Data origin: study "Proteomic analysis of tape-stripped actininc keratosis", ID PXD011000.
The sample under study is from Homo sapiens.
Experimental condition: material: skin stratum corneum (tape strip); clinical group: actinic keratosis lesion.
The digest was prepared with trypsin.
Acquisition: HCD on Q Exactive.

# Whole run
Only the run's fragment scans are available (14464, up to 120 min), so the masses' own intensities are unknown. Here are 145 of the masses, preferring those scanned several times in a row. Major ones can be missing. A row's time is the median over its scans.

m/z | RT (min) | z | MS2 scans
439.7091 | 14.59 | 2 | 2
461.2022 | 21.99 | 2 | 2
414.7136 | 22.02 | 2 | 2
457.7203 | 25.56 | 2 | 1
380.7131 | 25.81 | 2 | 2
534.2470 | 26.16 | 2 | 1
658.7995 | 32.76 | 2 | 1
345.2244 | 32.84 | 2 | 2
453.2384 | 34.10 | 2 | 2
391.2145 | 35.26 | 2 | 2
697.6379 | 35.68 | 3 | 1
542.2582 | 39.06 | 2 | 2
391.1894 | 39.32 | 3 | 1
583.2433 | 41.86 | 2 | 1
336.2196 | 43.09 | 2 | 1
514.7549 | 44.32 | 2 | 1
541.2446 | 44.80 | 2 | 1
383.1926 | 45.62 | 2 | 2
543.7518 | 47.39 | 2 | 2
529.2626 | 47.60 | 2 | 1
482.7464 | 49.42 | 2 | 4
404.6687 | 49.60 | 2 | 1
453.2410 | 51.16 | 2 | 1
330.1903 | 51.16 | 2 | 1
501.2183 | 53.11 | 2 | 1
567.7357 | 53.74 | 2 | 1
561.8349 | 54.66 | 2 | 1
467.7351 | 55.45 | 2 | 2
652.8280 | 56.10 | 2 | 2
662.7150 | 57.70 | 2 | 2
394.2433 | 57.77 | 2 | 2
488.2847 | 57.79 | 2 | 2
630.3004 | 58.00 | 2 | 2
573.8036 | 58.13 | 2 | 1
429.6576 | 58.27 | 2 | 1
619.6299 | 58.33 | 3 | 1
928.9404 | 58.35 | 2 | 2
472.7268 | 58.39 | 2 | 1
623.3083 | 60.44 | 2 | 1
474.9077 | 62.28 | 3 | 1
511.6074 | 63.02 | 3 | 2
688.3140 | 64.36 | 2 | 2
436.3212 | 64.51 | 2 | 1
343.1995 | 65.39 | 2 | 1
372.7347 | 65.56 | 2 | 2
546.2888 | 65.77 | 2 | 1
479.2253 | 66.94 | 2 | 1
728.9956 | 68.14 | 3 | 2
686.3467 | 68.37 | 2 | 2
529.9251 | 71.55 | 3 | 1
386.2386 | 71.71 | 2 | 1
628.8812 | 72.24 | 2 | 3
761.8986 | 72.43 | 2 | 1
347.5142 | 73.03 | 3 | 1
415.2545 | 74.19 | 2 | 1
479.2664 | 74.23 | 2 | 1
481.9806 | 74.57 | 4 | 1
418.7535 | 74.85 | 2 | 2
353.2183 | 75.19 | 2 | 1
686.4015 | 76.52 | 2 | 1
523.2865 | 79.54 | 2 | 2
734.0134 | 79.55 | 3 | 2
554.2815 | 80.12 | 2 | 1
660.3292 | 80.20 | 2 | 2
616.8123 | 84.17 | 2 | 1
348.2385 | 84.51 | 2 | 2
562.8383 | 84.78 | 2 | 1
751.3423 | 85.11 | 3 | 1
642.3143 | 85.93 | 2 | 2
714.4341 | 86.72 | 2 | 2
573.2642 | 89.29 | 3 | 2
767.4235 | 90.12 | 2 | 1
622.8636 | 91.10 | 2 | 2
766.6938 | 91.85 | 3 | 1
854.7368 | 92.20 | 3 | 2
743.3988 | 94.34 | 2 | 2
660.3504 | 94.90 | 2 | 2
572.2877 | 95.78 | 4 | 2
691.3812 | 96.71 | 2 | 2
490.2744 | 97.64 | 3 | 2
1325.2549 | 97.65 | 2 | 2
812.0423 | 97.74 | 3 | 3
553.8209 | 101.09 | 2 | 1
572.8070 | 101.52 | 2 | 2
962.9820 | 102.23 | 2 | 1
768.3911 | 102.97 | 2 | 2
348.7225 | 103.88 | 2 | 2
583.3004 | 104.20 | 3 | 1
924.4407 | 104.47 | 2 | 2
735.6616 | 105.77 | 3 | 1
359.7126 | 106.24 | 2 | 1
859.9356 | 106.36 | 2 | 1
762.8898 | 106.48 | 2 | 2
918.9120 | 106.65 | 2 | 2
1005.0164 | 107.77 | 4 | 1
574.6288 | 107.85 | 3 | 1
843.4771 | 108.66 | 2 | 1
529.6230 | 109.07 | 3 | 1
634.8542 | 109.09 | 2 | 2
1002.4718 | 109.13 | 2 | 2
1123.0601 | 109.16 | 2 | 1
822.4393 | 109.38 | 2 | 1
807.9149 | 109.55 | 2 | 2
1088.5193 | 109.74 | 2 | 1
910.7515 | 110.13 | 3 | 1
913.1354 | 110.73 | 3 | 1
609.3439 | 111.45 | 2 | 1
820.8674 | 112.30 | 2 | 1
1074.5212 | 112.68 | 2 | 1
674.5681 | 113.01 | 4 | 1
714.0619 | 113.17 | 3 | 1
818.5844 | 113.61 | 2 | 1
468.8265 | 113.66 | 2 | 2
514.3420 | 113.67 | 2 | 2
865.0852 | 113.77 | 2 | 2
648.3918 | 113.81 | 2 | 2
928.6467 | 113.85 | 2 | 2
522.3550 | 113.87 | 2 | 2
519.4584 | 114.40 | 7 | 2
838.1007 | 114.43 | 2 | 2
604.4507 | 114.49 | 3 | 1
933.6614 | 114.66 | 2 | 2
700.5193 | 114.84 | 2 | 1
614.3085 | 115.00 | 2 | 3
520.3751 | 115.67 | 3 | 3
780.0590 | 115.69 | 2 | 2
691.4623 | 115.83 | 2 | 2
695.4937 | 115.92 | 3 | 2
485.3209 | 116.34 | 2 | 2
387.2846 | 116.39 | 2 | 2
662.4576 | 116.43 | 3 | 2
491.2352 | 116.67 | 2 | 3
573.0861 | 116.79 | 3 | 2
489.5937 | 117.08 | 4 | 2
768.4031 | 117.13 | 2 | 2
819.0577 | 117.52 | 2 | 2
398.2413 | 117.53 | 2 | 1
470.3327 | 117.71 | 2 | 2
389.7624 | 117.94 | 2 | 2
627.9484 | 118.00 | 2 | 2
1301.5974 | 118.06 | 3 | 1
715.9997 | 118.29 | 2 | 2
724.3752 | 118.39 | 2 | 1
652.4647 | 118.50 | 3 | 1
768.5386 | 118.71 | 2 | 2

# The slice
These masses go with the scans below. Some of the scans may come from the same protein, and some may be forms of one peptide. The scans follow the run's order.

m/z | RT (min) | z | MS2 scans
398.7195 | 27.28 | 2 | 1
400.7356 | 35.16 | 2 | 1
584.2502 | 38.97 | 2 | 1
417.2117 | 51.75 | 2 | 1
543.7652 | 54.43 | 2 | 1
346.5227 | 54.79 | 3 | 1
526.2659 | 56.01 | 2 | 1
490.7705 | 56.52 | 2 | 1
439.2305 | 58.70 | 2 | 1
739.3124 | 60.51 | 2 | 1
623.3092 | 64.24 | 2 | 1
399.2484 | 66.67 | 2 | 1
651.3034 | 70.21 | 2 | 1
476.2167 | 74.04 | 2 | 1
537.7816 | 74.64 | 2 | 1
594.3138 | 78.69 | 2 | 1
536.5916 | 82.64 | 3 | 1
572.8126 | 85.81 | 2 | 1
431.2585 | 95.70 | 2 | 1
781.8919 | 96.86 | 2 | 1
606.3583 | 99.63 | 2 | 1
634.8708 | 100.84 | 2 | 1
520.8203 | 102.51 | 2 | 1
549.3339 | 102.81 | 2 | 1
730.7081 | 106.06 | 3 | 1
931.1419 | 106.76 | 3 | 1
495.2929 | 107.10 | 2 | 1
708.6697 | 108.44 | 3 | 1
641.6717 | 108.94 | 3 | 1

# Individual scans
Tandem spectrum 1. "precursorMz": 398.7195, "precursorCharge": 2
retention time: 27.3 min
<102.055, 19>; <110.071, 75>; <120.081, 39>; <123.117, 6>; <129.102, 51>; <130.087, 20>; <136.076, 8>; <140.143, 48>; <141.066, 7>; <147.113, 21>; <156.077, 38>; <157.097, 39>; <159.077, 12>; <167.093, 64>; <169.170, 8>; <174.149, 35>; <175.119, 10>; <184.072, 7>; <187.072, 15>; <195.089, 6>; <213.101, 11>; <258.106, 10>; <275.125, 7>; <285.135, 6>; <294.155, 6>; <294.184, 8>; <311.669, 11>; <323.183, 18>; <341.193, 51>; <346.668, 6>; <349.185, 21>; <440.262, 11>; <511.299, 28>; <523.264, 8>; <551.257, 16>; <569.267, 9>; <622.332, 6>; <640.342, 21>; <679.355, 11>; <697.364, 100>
Putative peptide: VGEAVH[Carbamidomethyl]K
Chance of being right: 90%
Explained peaks:
mz,ion
697.364,y6
110.071,imm(H)
129.102,a2
341.193,y2
157.097,b2
511.299,y4
147.113,y1
349.185,y6^2
640.342,y5
130.087,y1-NH3
102.055,imm(E)
323.183,y2-H2O
187.072,int GE
159.077,int GE-CO
311.669,y5-H2O^2
440.262,y3
679.355,y6-H2O
294.155,int VH[Carbamidomethyl]
622.332,y5-H2O

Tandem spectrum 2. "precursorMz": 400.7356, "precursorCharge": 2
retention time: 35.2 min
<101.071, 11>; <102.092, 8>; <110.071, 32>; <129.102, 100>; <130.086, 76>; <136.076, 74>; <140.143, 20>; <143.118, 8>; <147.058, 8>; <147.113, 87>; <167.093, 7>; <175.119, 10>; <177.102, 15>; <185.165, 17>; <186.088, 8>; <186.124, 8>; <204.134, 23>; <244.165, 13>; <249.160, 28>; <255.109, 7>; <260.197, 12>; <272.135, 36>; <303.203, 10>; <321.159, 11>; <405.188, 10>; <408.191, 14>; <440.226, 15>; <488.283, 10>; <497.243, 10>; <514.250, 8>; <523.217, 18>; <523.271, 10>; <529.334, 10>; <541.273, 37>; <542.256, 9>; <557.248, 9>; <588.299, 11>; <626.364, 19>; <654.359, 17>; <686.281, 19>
Putative peptide: RDPATLK
Chance of being right: 95%
Explained peaks:
mz,ion
129.102,y1-H2O
147.113,y1
130.086,y1-NH3
541.273,b5
272.135,b2
626.364,a6
654.359,b6
440.226,b4
260.197,y2
529.334,y5
255.109,b2-NH3

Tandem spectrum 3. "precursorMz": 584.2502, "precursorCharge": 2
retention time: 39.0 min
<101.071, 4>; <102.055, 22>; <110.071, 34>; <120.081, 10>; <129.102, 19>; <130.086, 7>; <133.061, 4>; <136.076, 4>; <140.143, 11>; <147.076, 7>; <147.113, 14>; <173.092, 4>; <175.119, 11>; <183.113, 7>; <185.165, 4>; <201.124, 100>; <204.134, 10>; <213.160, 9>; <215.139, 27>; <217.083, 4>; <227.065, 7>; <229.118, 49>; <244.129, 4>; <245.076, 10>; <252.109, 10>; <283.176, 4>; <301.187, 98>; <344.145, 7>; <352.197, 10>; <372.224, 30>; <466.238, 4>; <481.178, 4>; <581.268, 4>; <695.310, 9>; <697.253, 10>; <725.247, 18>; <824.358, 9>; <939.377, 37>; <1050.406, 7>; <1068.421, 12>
Putative peptide: VEDENDNHPV
Chance of being right: 99%
Explained peaks:
mz,ion
201.124,a2
229.118,b2
939.377,y8
110.071,imm(H)
215.139,y2
102.055,imm(E)
1068.421,y9
245.076,int ED
352.197,y3
252.109,int NH
824.358,y7
695.310,y6
227.065,int ED-H2O
1050.406,b9
344.145,b3
481.178,int NDNH
466.238,y4
217.083,int ED-CO
581.268,y5

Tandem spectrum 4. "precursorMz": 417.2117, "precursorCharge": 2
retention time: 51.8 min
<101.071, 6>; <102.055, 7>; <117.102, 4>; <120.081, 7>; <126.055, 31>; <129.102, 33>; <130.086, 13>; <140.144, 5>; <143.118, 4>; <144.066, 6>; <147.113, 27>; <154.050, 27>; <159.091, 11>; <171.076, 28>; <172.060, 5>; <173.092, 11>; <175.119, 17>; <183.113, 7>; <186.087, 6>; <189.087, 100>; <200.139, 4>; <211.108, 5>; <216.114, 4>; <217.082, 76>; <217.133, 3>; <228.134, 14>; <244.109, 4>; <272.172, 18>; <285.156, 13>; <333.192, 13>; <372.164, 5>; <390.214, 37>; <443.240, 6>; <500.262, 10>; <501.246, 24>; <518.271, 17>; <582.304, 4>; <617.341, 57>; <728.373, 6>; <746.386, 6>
Putative peptide: SEVQGWK
Chance of being right: 99%
Explained peaks:
mz,ion
189.087,a2
217.082,b2
617.341,y5
390.214,y3
129.102,y1-H2O
147.113,y1
501.246,y4-NH3
518.271,y4
228.134,int VQ
333.192,y2
130.086,y1-NH3
285.156,int VQG
159.091,imm(W)
500.262,y4-H2O
102.055,imm(E)
746.386,y6
186.087,int QG
101.071,imm(Q)
728.373,y6-H2O
372.164,int QGW
244.109,int GW
200.139,int VQ-CO
216.114,int GW-CO

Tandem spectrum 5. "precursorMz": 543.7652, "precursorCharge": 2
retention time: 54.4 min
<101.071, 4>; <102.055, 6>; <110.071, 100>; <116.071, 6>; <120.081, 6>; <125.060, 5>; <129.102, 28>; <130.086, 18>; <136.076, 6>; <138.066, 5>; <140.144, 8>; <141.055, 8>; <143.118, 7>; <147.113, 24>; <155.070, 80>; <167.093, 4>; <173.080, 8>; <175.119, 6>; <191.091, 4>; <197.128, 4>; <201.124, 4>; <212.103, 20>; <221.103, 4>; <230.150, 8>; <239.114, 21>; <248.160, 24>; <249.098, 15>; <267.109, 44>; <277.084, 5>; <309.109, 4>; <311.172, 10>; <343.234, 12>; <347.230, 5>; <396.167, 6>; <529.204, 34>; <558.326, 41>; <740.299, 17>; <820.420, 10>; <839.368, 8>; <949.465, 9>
Putative peptide: HEFDPNVTK
Chance of being right: 99%
Explained peaks:
mz,ion
110.071,imm(H)
267.109,b2
558.326,y5
529.204,b4
129.102,y1-H2O
248.160,y2
147.113,y1
239.114,a2
212.103,int PN
130.086,y1-NH3
740.299,b6
249.098,b2-H2O
311.172,int PNV
820.420,y7
949.465,y8
839.368,b7
230.150,y2-H2O
120.081,imm(F)
396.167,b3-H2O
102.055,imm(E)
347.230,y3
201.124,int VT

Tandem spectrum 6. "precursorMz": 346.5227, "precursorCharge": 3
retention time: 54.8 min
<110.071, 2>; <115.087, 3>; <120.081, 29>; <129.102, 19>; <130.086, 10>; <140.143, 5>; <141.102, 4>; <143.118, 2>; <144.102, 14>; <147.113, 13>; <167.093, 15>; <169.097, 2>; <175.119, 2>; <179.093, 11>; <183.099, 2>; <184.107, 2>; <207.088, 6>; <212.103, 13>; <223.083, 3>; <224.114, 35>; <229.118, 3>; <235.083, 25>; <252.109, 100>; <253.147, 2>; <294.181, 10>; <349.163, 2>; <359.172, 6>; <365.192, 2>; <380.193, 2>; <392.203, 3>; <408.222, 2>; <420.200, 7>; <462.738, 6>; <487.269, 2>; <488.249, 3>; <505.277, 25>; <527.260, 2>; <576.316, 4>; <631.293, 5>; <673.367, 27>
Putative peptide: IGH[Carbamidomethyl]PAPNFK
Chance of being right: 65%
Competing matches: [Carbamidomethyl]-IGHPAPNFK (10%)
Explained peaks (top candidate):
mz,ion
120.081,imm(F)
673.367,y6
505.277,y4
129.102,y1-H2O
147.113,y1
130.086,y1-NH3
294.181,y2
420.200,int GH[Carbamidomethyl]PA
462.738,y8^2
359.172,int PNF
576.316,y5
488.249,y4-NH3
408.222,y3
380.193,int PAPN
143.118,a2
527.260,int PAPNF
365.192,b3
183.099,b3^2
110.071,imm(H)
349.163,int GH[Carbamidomethyl]P
487.269,y4-H2O

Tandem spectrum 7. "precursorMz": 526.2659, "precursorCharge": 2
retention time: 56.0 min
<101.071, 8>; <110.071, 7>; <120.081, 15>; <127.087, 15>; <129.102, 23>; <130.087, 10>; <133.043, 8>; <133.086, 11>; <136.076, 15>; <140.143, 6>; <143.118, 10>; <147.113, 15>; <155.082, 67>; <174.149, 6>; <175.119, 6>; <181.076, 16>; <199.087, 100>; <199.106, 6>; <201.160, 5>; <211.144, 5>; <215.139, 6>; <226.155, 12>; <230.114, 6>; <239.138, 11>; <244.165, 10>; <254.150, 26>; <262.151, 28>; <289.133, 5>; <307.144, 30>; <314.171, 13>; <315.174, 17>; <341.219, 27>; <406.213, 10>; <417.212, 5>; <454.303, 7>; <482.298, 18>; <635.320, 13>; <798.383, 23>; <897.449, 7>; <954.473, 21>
Putative peptide: PGVYTNLC[Carbamidomethyl]K
Chance of being right: 55%
Competing matches: PGVYTQVC[Carbamidomethyl]K (35%)
Explained peaks (top candidate):
mz,ion
155.082,b2
307.144,y2
254.150,b3
798.383,y6
129.102,y1-H2O
954.473,y8
127.087,a2
136.076,imm(Y)
147.113,y1
635.320,y5
226.155,a3
130.087,y1-NH3
133.043,imm(C(cam))
897.449,y7
417.212,b4
289.133,y2-H2O

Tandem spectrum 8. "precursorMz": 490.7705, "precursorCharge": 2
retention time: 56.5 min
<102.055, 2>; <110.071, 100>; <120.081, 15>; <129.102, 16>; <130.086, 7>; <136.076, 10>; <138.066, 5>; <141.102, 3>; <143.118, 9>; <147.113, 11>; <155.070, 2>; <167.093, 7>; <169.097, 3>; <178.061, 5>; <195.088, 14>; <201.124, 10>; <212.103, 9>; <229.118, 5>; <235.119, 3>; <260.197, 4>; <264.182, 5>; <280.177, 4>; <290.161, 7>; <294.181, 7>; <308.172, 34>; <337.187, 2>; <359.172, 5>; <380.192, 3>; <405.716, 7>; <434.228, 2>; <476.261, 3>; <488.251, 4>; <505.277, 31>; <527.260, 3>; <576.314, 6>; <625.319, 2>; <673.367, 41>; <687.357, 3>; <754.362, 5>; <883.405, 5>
Putative peptide: IGHPAPNFK
Chance of being right: 99%
Explained peaks:
mz,ion
110.071,imm(H)
673.367,y6
308.172,b3
505.277,y4
129.102,y1-H2O
120.081,imm(F)
195.088,int GH
147.113,y1
212.103,int PN
143.118,a2
290.161,b3-H2O
294.181,y2
130.086,y1-NH3
167.093,int GH-CO
405.716,y7^2
576.314,y5
359.172,int PNF
280.177,a3
488.251,y4-NH3
527.260,int PAPNF
235.119,int HP
687.357,b7
141.102,int PA-CO
476.261,b5
169.097,int PA
380.192,int PAPN
434.228,y8^2
337.187,y6^2

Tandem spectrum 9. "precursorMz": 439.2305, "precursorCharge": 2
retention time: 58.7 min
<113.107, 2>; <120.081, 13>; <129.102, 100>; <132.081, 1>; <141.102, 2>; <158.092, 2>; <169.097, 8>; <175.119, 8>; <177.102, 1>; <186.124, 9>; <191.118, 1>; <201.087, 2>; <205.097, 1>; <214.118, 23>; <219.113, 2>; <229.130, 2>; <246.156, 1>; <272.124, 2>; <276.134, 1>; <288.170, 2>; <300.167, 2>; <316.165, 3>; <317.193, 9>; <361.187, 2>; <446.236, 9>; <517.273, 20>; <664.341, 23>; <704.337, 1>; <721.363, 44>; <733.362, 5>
Putative peptide: [Carbamidomethyl]-VGFAEAAR
Chance of being right: 85%
Explained peaks:
mz,ion
129.102,a1
721.363,y7
214.118,b2
664.341,y6
517.273,y5
120.081,imm(F)
186.124,a2
446.236,y4
317.193,y3
175.119,y1
158.092,y1-NH3
201.087,int AE
229.130,y2-NH3
300.167,y3-NH3
361.187,b3
272.124,int AEA
219.113,int FA
246.156,y2
205.097,int GF
177.102,int GF-CO
276.134,int GFA
191.118,int FA-CO
704.337,y7-NH3

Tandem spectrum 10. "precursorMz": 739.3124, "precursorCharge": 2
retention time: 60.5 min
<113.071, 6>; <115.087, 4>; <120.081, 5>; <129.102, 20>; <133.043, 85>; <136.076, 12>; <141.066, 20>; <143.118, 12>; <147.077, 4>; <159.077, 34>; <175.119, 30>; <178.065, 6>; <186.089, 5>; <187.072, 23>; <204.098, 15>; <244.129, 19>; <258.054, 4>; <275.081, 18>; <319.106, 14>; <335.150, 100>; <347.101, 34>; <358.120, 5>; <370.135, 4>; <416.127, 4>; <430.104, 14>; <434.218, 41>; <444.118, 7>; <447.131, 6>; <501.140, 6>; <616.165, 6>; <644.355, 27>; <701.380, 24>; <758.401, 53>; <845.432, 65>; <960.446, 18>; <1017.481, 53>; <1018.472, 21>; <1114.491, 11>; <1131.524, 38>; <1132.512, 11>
Putative peptide: N[Deamidated]AC[Carbamidomethyl]NGDSGGPLVC[Carbamidomethyl]R
Chance of being right: 90%
Explained peaks:
mz,ion
335.150,y2
133.043,imm(C(cam))
845.432,y8
1017.481,y10
758.401,y7
434.218,y3
1131.524,y11
159.077,a2
347.101,b3
175.119,y1
644.355,y5
701.380,y6
187.072,b2
275.081,int C[Carbamidomethyl]N
960.446,y9
319.106,a3
1114.491,y11-NH3
444.118,b4-NH3
501.140,b5-NH3
616.165,b6-NH3
447.131,int C[Carbamidomethyl]NGD

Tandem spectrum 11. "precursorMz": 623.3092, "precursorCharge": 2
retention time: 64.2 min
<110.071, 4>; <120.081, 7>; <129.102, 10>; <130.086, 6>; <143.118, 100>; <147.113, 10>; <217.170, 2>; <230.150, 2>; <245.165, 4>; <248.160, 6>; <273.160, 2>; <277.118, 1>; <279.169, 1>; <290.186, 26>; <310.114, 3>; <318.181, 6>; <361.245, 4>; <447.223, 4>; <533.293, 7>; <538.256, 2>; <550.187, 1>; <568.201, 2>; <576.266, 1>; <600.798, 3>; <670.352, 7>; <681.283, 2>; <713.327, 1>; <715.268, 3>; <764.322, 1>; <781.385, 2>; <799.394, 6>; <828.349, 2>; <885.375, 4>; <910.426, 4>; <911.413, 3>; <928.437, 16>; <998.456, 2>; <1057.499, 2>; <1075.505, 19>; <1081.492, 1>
Putative peptide: [Carbamidomethyl]-IFEEHGDLTK
Chance of being right: 70%
Explained peaks:
mz,ion
143.118,a1
290.186,a2
1075.505,y9
928.437,y8
129.102,y1-H2O
147.113,y1
670.352,y6
533.293,y5
120.081,imm(F)
248.160,y2
318.181,b2
130.086,y1-NH3
799.394,y7
110.071,imm(H)
447.223,b3
910.426,y8-H2O
361.245,y3
885.375,b7
911.413,y8-NH3
310.114,int HGD
538.256,y9^2
781.385,y7-H2O
998.456,b8
1057.499,y9-H2O
230.150,y2-H2O
1081.492,b9-H2O
576.266,b4
277.118,int FE
713.327,b5

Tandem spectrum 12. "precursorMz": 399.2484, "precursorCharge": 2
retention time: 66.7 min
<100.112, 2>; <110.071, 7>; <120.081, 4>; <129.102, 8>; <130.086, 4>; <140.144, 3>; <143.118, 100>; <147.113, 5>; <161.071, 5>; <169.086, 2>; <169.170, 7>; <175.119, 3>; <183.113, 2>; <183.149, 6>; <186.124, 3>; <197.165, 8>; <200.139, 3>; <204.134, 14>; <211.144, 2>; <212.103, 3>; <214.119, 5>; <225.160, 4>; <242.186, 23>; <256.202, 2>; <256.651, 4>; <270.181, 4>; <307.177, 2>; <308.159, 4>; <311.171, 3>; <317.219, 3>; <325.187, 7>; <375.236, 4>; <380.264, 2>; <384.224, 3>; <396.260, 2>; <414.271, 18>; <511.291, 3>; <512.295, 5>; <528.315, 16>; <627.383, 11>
Putative peptide: [Carbamidomethyl]-IVNPIGK
Chance of being right: 90%
Explained peaks:
mz,ion
143.118,a1
242.186,a2
414.271,y4
528.315,y5
204.134,y2
627.383,y6
129.102,y1-H2O
325.187,int NPI
183.149,int PI-CO
214.119,int VN
147.113,y1
130.086,y1-NH3
270.181,b2
212.103,int NP
311.171,int VNP
511.291,y5-NH3
384.224,b3
186.124,y2-H2O
317.219,y3
396.260,y4-H2O
211.144,int PI

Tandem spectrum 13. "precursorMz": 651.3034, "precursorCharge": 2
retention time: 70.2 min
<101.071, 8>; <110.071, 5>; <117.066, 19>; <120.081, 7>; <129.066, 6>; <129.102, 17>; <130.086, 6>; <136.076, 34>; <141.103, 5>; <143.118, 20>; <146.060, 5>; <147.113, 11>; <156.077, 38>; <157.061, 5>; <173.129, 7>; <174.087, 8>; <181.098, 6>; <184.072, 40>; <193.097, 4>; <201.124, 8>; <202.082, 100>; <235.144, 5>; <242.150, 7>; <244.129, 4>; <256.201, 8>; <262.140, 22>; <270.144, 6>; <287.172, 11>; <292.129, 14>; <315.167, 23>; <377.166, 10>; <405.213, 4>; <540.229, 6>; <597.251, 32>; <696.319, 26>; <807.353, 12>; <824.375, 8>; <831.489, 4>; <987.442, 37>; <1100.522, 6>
Putative peptide: [Carbamidomethyl]-SGIYQVGYDDK
Chance of being right: 75%
Explained peaks:
mz,ion
202.082,b2
184.072,b2-H2O
987.442,y8
136.076,imm(Y)
597.251,y5
696.319,y6
315.167,b3
262.140,y2
117.066,a1
129.102,y1-H2O
292.129,int YQ
807.353,y7-NH3
287.172,a3
147.113,y1
377.166,y3
174.087,a2
824.375,y7
101.071,imm(Q)
130.086,y1-NH3
1100.522,y9
540.229,y4
405.213,int IYQ
244.129,y2-H2O

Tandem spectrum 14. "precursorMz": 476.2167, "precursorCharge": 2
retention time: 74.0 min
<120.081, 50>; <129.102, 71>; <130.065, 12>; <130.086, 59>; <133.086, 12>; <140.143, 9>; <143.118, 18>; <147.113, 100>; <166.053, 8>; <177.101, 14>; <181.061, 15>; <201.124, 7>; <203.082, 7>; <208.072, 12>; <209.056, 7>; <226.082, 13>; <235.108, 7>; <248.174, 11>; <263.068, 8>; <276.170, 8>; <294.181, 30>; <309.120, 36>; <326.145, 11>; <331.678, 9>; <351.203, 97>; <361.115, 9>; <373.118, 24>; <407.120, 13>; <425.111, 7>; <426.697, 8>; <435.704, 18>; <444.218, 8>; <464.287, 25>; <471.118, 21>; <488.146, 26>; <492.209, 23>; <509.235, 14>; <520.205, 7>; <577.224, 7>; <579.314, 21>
Putative peptide: [Gln->pyro-Glu]-QNM[Oxidation]DLGFK
Chance of being right: 99%
Explained peaks:
mz,ion
147.113,y1
351.203,y3
129.102,y1-H2O
130.086,y1-NH3
120.081,imm(F)
309.120,b3-CH4SO
294.181,y2
488.146,b4
464.287,y4
373.118,b3
579.314,y5
471.118,b4-NH3
226.082,b2
208.072,b2-H2O
263.068,int M[Oxidation]D
276.170,y2-H2O
444.218,precursor-CH4SO^2
209.056,b2-NH3

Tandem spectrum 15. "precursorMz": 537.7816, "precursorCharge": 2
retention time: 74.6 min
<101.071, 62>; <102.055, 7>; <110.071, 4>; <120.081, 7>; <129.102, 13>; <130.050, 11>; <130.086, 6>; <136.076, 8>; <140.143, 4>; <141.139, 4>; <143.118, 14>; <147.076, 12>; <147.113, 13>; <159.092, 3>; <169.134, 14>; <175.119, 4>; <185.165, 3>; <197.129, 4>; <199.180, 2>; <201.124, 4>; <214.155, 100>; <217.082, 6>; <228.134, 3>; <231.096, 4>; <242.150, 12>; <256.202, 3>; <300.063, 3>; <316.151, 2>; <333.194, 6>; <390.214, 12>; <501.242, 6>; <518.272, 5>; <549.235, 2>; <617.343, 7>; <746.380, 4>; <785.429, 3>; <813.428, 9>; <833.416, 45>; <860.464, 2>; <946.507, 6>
Compared with scan 4, the neutral mass is about 241.14 Da heavier. Shared peaks include that scan's y1, y2, y3, y4, y5 and y6.
Putative peptide: [Carbamidomethyl]-ALSEVQGWK
Chance of being right: 85%
Explained peaks:
mz,ion
214.155,a2
101.071,a1
833.416,y7
147.113,y1
129.102,y1-H2O
390.214,y3
242.150,b2
617.343,y5
102.055,imm(E)
946.507,y8
130.086,y1-NH3
501.242,y4-NH3
333.194,y2
217.082,int SE
518.272,y4
746.380,y6
201.124,int LS
159.092,imm(W)
228.134,int VQ
316.151,int SEV

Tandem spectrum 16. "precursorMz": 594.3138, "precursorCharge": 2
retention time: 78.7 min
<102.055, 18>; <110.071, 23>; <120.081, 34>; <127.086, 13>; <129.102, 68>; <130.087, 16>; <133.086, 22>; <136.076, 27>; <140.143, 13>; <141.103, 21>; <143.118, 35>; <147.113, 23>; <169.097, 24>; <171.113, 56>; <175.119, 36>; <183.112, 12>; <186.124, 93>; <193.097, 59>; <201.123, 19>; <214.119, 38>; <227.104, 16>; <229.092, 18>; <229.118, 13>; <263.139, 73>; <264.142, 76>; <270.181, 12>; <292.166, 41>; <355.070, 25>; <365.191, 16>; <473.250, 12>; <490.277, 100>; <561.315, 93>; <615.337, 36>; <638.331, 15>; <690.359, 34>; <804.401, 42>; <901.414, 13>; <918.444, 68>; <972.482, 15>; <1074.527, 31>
Putative peptide: IGVNNEAPFAR
Chance of being right: 99%
Explained peaks:
mz,ion
490.277,y4
561.315,y5
186.124,int VN-CO
918.444,y8
171.113,b2
804.401,y7
214.119,int VN
175.119,y1
143.118,a2
120.081,imm(F)
690.359,y6
1074.527,y10
169.097,int AP
141.103,int AP-CO
102.055,imm(E)
229.092,int NN
901.414,y8-NH3
270.181,b3
473.250,y4-NH3

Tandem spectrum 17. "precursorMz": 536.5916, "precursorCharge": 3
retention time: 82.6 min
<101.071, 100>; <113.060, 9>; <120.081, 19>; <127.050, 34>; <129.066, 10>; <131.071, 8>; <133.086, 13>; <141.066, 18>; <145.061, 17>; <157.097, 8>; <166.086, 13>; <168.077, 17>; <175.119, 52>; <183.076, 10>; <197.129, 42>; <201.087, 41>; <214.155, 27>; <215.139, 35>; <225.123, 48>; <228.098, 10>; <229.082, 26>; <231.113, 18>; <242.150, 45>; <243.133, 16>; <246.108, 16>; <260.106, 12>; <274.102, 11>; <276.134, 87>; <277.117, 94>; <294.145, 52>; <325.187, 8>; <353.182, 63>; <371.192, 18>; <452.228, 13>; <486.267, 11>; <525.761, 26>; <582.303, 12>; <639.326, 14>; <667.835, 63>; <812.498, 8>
Putative peptide: [Carbamidomethyl]-DTGNLFC[Carbamidomethyl]TRPVDR
Chance of being right: 45%
Competing matches: D[Carbamidomethyl]TGNLFC[Carbamidomethyl]TRPVDR (15%)
Explained peaks (top candidate):
mz,ion
667.835,y11^2
175.119,y1
525.761,y8^2
120.081,imm(F)
145.061,a1
246.108,a2
639.326,y10^2
452.228,y7^2
582.303,y9^2
486.267,y4
274.102,b2

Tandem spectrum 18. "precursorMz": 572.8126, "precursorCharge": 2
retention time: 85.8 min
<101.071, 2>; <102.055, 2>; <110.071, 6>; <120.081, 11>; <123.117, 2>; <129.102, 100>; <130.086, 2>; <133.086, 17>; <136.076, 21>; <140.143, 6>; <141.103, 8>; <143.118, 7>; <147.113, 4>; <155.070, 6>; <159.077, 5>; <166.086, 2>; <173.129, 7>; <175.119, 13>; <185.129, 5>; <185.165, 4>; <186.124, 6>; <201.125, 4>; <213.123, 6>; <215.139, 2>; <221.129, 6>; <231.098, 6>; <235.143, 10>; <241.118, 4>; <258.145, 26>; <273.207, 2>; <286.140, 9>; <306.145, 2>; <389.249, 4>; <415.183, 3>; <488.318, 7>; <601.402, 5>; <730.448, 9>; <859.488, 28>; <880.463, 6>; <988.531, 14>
Putative peptide: [Carbamidomethyl]-VEEEIVTLR
Chance of being right: 85%
Explained peaks:
mz,ion
129.102,a1
859.488,y7
258.145,a2
988.531,y8
175.119,y1
286.140,b2
730.448,y6
173.129,int VT-CO
488.318,y4
601.402,y5
389.249,y3
201.125,int VT
415.183,b3
102.055,imm(E)
215.139,int TL

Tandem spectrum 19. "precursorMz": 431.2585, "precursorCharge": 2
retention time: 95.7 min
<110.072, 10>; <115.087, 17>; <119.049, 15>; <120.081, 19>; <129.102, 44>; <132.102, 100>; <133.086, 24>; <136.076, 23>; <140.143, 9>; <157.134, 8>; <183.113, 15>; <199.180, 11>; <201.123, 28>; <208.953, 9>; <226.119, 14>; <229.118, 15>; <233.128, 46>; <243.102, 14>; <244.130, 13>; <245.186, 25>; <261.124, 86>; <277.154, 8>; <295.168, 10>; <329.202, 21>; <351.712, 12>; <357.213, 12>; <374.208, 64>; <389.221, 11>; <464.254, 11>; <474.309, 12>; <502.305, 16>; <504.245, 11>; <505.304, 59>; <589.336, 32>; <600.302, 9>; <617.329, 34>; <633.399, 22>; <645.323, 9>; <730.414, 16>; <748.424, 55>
Putative peptide: IDKPYLL
Chance of being right: 98%
Explained peaks:
mz,ion
132.102,y1
261.124,int PY
374.208,int PYL
505.304,y4
748.424,y6
233.128,int PY-CO
617.329,b5
589.336,a5
201.123,a2
245.186,y2
136.076,imm(Y)
633.399,y5
730.414,b6
502.305,int KPYL
229.118,b2
244.130,int DK
357.213,b3
504.245,int DKPY
389.221,int KPY
600.302,b5-NH3
277.154,int YL

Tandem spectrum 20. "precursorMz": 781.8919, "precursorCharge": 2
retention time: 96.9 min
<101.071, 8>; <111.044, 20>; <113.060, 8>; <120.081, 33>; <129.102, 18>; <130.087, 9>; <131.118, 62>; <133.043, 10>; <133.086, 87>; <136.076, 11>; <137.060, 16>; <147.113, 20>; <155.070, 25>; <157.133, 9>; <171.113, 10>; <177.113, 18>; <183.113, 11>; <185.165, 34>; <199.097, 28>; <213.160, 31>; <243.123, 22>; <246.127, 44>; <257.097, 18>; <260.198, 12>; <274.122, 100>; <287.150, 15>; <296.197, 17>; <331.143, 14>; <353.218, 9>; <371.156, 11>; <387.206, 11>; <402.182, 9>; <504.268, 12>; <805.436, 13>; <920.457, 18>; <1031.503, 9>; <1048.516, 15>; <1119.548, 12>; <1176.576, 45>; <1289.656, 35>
Putative peptide: LC[Carbamidomethyl]LGAQDSTLDEIK
Chance of being right: 99%
Explained peaks:
mz,ion
274.122,b2
1176.576,y11
246.127,a2
1289.656,y12
147.113,y1
129.102,y1-H2O
920.457,y8
1048.516,y9
331.143,int C[Carbamidomethyl]LG
805.436,y7
504.268,y4
260.198,y2
1119.548,y10
387.206,b3
133.043,imm(C(cam))
402.182,int C[Carbamidomethyl]LGA
130.087,y1-NH3
101.071,imm(Q)

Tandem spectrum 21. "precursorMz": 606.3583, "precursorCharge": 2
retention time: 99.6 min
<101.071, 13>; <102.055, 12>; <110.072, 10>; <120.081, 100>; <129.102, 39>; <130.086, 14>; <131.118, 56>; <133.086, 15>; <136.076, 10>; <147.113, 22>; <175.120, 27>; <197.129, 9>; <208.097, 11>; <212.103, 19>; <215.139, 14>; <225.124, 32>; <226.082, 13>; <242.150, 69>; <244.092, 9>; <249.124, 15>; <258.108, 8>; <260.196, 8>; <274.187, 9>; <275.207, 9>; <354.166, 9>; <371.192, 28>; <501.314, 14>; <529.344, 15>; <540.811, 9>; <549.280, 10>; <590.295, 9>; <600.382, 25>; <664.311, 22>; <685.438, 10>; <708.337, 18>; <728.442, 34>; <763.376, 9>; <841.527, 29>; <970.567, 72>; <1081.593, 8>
Putative peptide: LQELQVNLVR
Chance of being right: 99%
Explained peaks:
mz,ion
970.567,y8
242.150,b2
728.442,y6
225.124,b2-NH3
841.527,y7
371.192,b3
175.120,y1
600.382,y5
501.314,y4
101.071,imm(Q)
102.055,imm(E)
274.187,y2
540.811,y9-H2O^2
354.166,b3-NH3
1081.593,y9-NH3
258.108,int QE

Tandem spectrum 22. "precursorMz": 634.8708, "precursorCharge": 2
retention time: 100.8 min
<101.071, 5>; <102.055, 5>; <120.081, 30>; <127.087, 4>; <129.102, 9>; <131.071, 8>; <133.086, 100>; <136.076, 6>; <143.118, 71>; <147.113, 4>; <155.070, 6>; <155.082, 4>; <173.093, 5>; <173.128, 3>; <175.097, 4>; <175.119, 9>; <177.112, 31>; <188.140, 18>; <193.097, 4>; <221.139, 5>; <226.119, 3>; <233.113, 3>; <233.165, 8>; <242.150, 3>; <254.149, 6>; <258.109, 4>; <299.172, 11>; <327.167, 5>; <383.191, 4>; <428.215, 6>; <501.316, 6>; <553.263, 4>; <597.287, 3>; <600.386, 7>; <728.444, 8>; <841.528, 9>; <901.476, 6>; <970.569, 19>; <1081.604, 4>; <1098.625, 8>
Compared with scan 21, this peptide measures about 57.03 Da heavier. The peaks in common include that scan's y1, y4, y5, y6, y7 and y8. Moved by the same mass: that scan's b2 to 299.172, b3 to 428.215.
Putative peptide: [Carbamidomethyl]-LQELQVNLVR
Chance of being right: 90%
Explained peaks:
mz,ion
143.118,a1
970.569,y8
299.172,b2
175.119,y1
841.528,y7
1098.625,y9
728.444,y6
600.386,y5
428.215,b3
501.316,y4
102.055,imm(E)
101.071,imm(Q)
1081.604,y9-NH3

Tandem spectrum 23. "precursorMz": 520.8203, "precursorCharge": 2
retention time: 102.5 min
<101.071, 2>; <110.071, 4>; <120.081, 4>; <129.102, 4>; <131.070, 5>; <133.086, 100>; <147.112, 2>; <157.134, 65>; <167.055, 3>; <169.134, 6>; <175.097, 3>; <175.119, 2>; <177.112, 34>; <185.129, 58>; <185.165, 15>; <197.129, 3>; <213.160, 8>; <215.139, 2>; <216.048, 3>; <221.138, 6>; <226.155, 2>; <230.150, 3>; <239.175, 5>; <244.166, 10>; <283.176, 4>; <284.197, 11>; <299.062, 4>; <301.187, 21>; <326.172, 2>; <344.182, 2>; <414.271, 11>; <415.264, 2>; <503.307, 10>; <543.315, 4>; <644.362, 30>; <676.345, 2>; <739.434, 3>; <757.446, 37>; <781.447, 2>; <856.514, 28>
Putative peptide: ALVLTEIGPK
Chance of being right: 99%
Explained peaks:
mz,ion
157.134,a2
185.129,b2
757.446,y7
644.362,y6
856.514,y8
301.187,y3
185.165,int LV-CO
284.197,b3
414.271,y4
244.166,y2
213.160,int LV
543.315,y5
129.102,y1-H2O
283.176,y3-H2O
197.129,int LT-H2O
739.434,y7-H2O
326.172,int LTE-H2O
344.182,int LTE
226.155,y2-H2O
215.139,int LT
147.112,y1

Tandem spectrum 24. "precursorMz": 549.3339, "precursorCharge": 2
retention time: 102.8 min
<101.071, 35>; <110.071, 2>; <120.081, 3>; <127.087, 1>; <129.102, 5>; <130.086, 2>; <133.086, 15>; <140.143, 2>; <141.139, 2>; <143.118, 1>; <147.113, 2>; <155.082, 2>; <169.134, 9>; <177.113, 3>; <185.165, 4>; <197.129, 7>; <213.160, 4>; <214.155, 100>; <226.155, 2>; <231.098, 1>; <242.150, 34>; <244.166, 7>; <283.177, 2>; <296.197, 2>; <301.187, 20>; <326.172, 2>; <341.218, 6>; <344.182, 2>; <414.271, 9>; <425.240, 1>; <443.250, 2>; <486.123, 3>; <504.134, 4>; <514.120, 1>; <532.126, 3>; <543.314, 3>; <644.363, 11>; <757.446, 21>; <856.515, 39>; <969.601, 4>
Against scan 23, this peptide measures about 57.03 Da heavier. Shared peaks include scan 23's y1, y2, y3, y4, y5, y6, y7 and y8. Shifted by that mass: that scan's b2 to 242.150, b3 to 341.218.
Putative peptide: [Carbamidomethyl]-ALVLTEIGPK
Chance of being right: 85%
Explained peaks:
mz,ion
214.155,a2
856.515,y8
101.071,a1
242.150,b2
757.446,y7
301.187,y3
644.363,y6
414.271,y4
244.166,y2
341.218,b3
129.102,y1-H2O
969.601,y9
185.165,int LV-CO
213.160,int LV
543.314,y5
443.250,int VLTE
226.155,y2-H2O
147.113,y1
326.172,int LTE-H2O
344.182,int LTE
155.082,int GP
130.086,y1-NH3
283.177,y3-H2O
127.087,int GP-CO
231.098,int TE

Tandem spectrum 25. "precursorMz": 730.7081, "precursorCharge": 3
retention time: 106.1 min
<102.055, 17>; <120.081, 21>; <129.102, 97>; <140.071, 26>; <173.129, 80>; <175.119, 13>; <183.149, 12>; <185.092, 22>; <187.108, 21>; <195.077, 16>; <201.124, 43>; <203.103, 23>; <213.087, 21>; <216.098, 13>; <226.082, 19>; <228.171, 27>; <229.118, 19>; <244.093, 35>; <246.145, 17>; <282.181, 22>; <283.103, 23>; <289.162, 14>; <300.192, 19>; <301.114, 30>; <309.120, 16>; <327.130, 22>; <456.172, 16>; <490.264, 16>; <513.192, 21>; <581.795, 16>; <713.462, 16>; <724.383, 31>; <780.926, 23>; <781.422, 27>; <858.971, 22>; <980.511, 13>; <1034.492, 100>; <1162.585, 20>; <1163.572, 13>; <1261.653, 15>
Putative peptide: ETNEGVLSVVKPLNYEENR
Chance of being right: 99%
Explained peaks:
mz,ion
1034.492,y8
724.383,y12^2
301.114,int NEG
781.422,y13^2 isotope
780.926,y13^2
283.103,int NEG-H2O
203.103,a2
327.130,b3-H2O
282.181,int VLS-H2O
858.971,y15^2
213.087,b2-H2O
513.192,b5-H2O
1162.585,y9
300.192,int VLS
102.055,a1
581.795,y9^2
456.172,b4-H2O
1261.653,y10
289.162,y2
980.511,y17^2
175.119,y1

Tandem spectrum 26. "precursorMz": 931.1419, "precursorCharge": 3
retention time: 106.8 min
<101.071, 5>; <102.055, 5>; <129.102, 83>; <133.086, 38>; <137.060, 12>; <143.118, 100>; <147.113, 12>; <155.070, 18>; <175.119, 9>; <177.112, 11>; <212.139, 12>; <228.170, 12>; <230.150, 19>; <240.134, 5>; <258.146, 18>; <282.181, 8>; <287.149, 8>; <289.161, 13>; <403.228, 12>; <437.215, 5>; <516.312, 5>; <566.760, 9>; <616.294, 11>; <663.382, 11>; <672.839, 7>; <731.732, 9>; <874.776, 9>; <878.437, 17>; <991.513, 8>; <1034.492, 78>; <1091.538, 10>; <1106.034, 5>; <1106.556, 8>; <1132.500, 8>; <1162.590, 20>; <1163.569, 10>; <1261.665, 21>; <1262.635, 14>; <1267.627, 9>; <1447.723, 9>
Putative peptide: [Carbamidomethyl]-ISTDKETNEGVLSVVKPLNYEENR
Chance of being right: 35%
Explained peaks:
mz,ion
143.118,a1
1034.492,y8
1261.665,y10
1162.590,y9
230.150,a2
258.146,b2
289.161,y2
228.170,int VK
616.294,b11^2
175.119,y1
566.760,b10^2
1267.627,y22^2
1132.500,b10
672.839,b12^2
102.055,imm(E)
240.134,b2-H2O

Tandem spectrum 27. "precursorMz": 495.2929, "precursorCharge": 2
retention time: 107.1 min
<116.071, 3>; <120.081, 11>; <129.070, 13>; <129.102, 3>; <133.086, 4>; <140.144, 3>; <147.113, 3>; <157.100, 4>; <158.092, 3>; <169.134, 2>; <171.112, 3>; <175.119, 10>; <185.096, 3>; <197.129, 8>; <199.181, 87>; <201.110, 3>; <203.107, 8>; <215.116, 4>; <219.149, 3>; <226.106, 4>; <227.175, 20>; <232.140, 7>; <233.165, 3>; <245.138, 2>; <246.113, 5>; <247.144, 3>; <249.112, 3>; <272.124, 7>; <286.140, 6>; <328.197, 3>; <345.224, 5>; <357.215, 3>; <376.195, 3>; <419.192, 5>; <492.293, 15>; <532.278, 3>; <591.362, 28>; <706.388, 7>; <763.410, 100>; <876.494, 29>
Putative peptide: ILGDVFIGR
Chance of being right: 99%
Explained peaks:
mz,ion
763.410,y7
199.181,a2
876.494,y8
591.362,y5
227.175,b2
492.293,y4
120.081,imm(F)
175.119,y1
706.388,y6
272.124,int GDV
232.140,y2
286.140,int LGD
419.192,int GDVF
345.224,y3
215.116,y2-NH3
328.197,y3-NH3
219.149,int VF-CO
247.144,int VF
158.092,y1-NH3
171.112,int LG

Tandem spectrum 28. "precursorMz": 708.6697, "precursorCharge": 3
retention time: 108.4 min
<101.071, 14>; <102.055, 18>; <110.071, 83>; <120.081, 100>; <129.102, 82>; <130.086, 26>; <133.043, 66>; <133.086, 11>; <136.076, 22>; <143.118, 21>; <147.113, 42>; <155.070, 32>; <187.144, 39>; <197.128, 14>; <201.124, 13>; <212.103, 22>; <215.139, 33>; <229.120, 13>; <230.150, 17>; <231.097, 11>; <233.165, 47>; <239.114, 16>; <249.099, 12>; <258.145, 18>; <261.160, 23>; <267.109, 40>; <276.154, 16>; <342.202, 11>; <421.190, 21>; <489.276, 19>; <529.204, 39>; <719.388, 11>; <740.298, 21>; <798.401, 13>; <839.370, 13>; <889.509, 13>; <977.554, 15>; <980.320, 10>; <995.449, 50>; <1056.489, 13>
Compared with scan 5, this peptide measures about 1037.47 Da heavier. Recurring here: scan 5's b2, b4, b6, b7 and y1.
Putative peptide: HEFDPNVTKEEDFFLEK
Chance of being right: 99%
Explained peaks:
mz,ion
120.081,imm(F)
110.071,imm(H)
129.102,y1-H2O
233.165,int FL-CO
147.113,y1
267.109,b2
529.204,b4
130.086,y1-NH3
261.160,int FL
212.103,int PN
740.298,b6
102.055,imm(E)
258.145,y2-H2O
230.150,int TK
276.154,y2
239.114,a2
798.401,y6
1056.489,y8
839.370,b7
201.124,int VT
249.099,b2-H2O

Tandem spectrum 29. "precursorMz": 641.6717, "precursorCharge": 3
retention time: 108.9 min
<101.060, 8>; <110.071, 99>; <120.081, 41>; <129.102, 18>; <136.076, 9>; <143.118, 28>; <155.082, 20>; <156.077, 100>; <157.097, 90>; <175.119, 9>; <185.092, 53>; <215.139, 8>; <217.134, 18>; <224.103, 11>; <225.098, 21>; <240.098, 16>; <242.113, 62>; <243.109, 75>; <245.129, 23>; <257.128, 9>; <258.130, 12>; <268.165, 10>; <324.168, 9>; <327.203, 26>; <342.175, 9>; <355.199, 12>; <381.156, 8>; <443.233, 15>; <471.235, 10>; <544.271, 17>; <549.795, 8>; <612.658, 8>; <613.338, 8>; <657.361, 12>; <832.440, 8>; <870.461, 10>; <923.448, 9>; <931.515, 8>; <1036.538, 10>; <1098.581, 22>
Putative peptide: SPGLFSVHPSTGVITTVSH
Chance of being right: 99%
Explained peaks:
mz,ion
156.077,y1
110.071,imm(H)
157.097,a2
243.109,y2
242.113,b3
185.092,b2
120.081,imm(F)
327.203,a4
1098.581,y11
225.098,y2-H2O
155.082,int PG
544.271,y5
443.233,y4
355.199,b4
657.361,y6
224.103,b3-H2O
268.165,int PGL
471.235,int FSVH
324.168,y3-H2O
342.175,y3
549.795,y11^2
215.139,int IT
612.658,y18^3
832.440,y16-H2O^2

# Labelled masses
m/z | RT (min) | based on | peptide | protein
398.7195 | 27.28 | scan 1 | VGEAVH[Carbamidomethyl]K | SERPINA12
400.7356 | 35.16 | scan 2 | RDPATLK | IMPA2
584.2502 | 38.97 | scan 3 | VEDENDNHPV | DSC3
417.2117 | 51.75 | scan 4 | SEVQGWK | SERPINA12
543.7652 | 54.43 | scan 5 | HEFDPNVTK | SERPINA12
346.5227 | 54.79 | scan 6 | IGH[Carbamidomethyl]PAPNFK (uncertain) | PRDX1, if the peptide is right
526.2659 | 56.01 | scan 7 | PGVYTNLC[Carbamidomethyl]K (uncertain) | -
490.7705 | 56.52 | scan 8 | IGHPAPNFK | PRDX1
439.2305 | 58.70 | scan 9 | [Carbamidomethyl]-VGFAEAAR | CTSD
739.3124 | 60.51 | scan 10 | N[Deamidated]AC[Carbamidomethyl]NGDSGGPLVC[Carbamidomethyl]R | KLK7
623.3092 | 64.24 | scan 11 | [Carbamidomethyl]-IFEEHGDLTK (uncertain) | SERPINA12, if the peptide is right
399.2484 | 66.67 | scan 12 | [Carbamidomethyl]-IVNPIGK | SERPINA12
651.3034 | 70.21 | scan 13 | [Carbamidomethyl]-SGIYQVGYDDK (uncertain) | SERPINA12, if the peptide is right
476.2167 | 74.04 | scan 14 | [Gln->pyro-Glu]-QNM[Oxidation]DLGFK | SERPINA12
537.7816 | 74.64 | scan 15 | [Carbamidomethyl]-ALSEVQGWK | SERPINA12
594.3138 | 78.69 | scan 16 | IGVNNEAPFAR | DSC3
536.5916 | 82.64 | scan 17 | [Carbamidomethyl]-DTGNLFC[Carbamidomethyl]TRPVDR (only a guess) | DSC3, if the peptide is right
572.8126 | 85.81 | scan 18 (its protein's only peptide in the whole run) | [Carbamidomethyl]-VEEEIVTLR | TPD52L2 (rests on one peptide)
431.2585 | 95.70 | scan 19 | IDKPYLL | SERPINA12
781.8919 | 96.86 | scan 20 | LC[Carbamidomethyl]LGAQDSTLDEIK | SERPINA12
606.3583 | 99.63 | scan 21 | LQELQVNLVR | HAL
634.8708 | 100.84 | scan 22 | [Carbamidomethyl]-LQELQVNLVR | HAL
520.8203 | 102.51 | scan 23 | ALVLTEIGPK | IMPA2
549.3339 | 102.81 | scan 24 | [Carbamidomethyl]-ALVLTEIGPK | IMPA2
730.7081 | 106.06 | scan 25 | ETNEGVLSVVKPLNYEENR | DSC3
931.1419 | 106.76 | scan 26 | [Carbamidomethyl]-ISTDKETNEGVLSVVKPLNYEENR (only a guess) | DSC3, if the peptide is right
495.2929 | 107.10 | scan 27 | ILGDVFIGR | CTSD
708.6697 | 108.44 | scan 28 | HEFDPNVTKEEDFFLEK | SERPINA12
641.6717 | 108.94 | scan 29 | SPGLFSVHPSTGVITTVSH | DSC3

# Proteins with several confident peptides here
- Scans 1, 4, 5, 12, 14, 15, 19, 20 and 28: 9 peptides of Serpin A12 (SERPINA12, Q8IW75). These scans cover residues 32-40, 51-58, 86-99, 216-232, 349-355, 386-392 and 408-414 of its 414 residues. Scans 11 and 13 may belong here too.
- Scans 2, 23 and 24: 2 peptides of Inositol monophosphatase 2 (IMPA2, O14732). These scans cover residues 168-184 of its 288 residues.
- Scans 3, 16, 25 and 29: 4 peptides of Desmocollin-3 (DSC3, Q14574). These scans cover residues 233-242, 291-309, 411-429 and 435-445 of its 896 residues. Scans 17 and 26 may belong here too.
- Scans 9 and 27: 2 peptides of Cathepsin D (CTSD, P07339). These scans cover residues 384-392 and 404-411 of its 412 residues.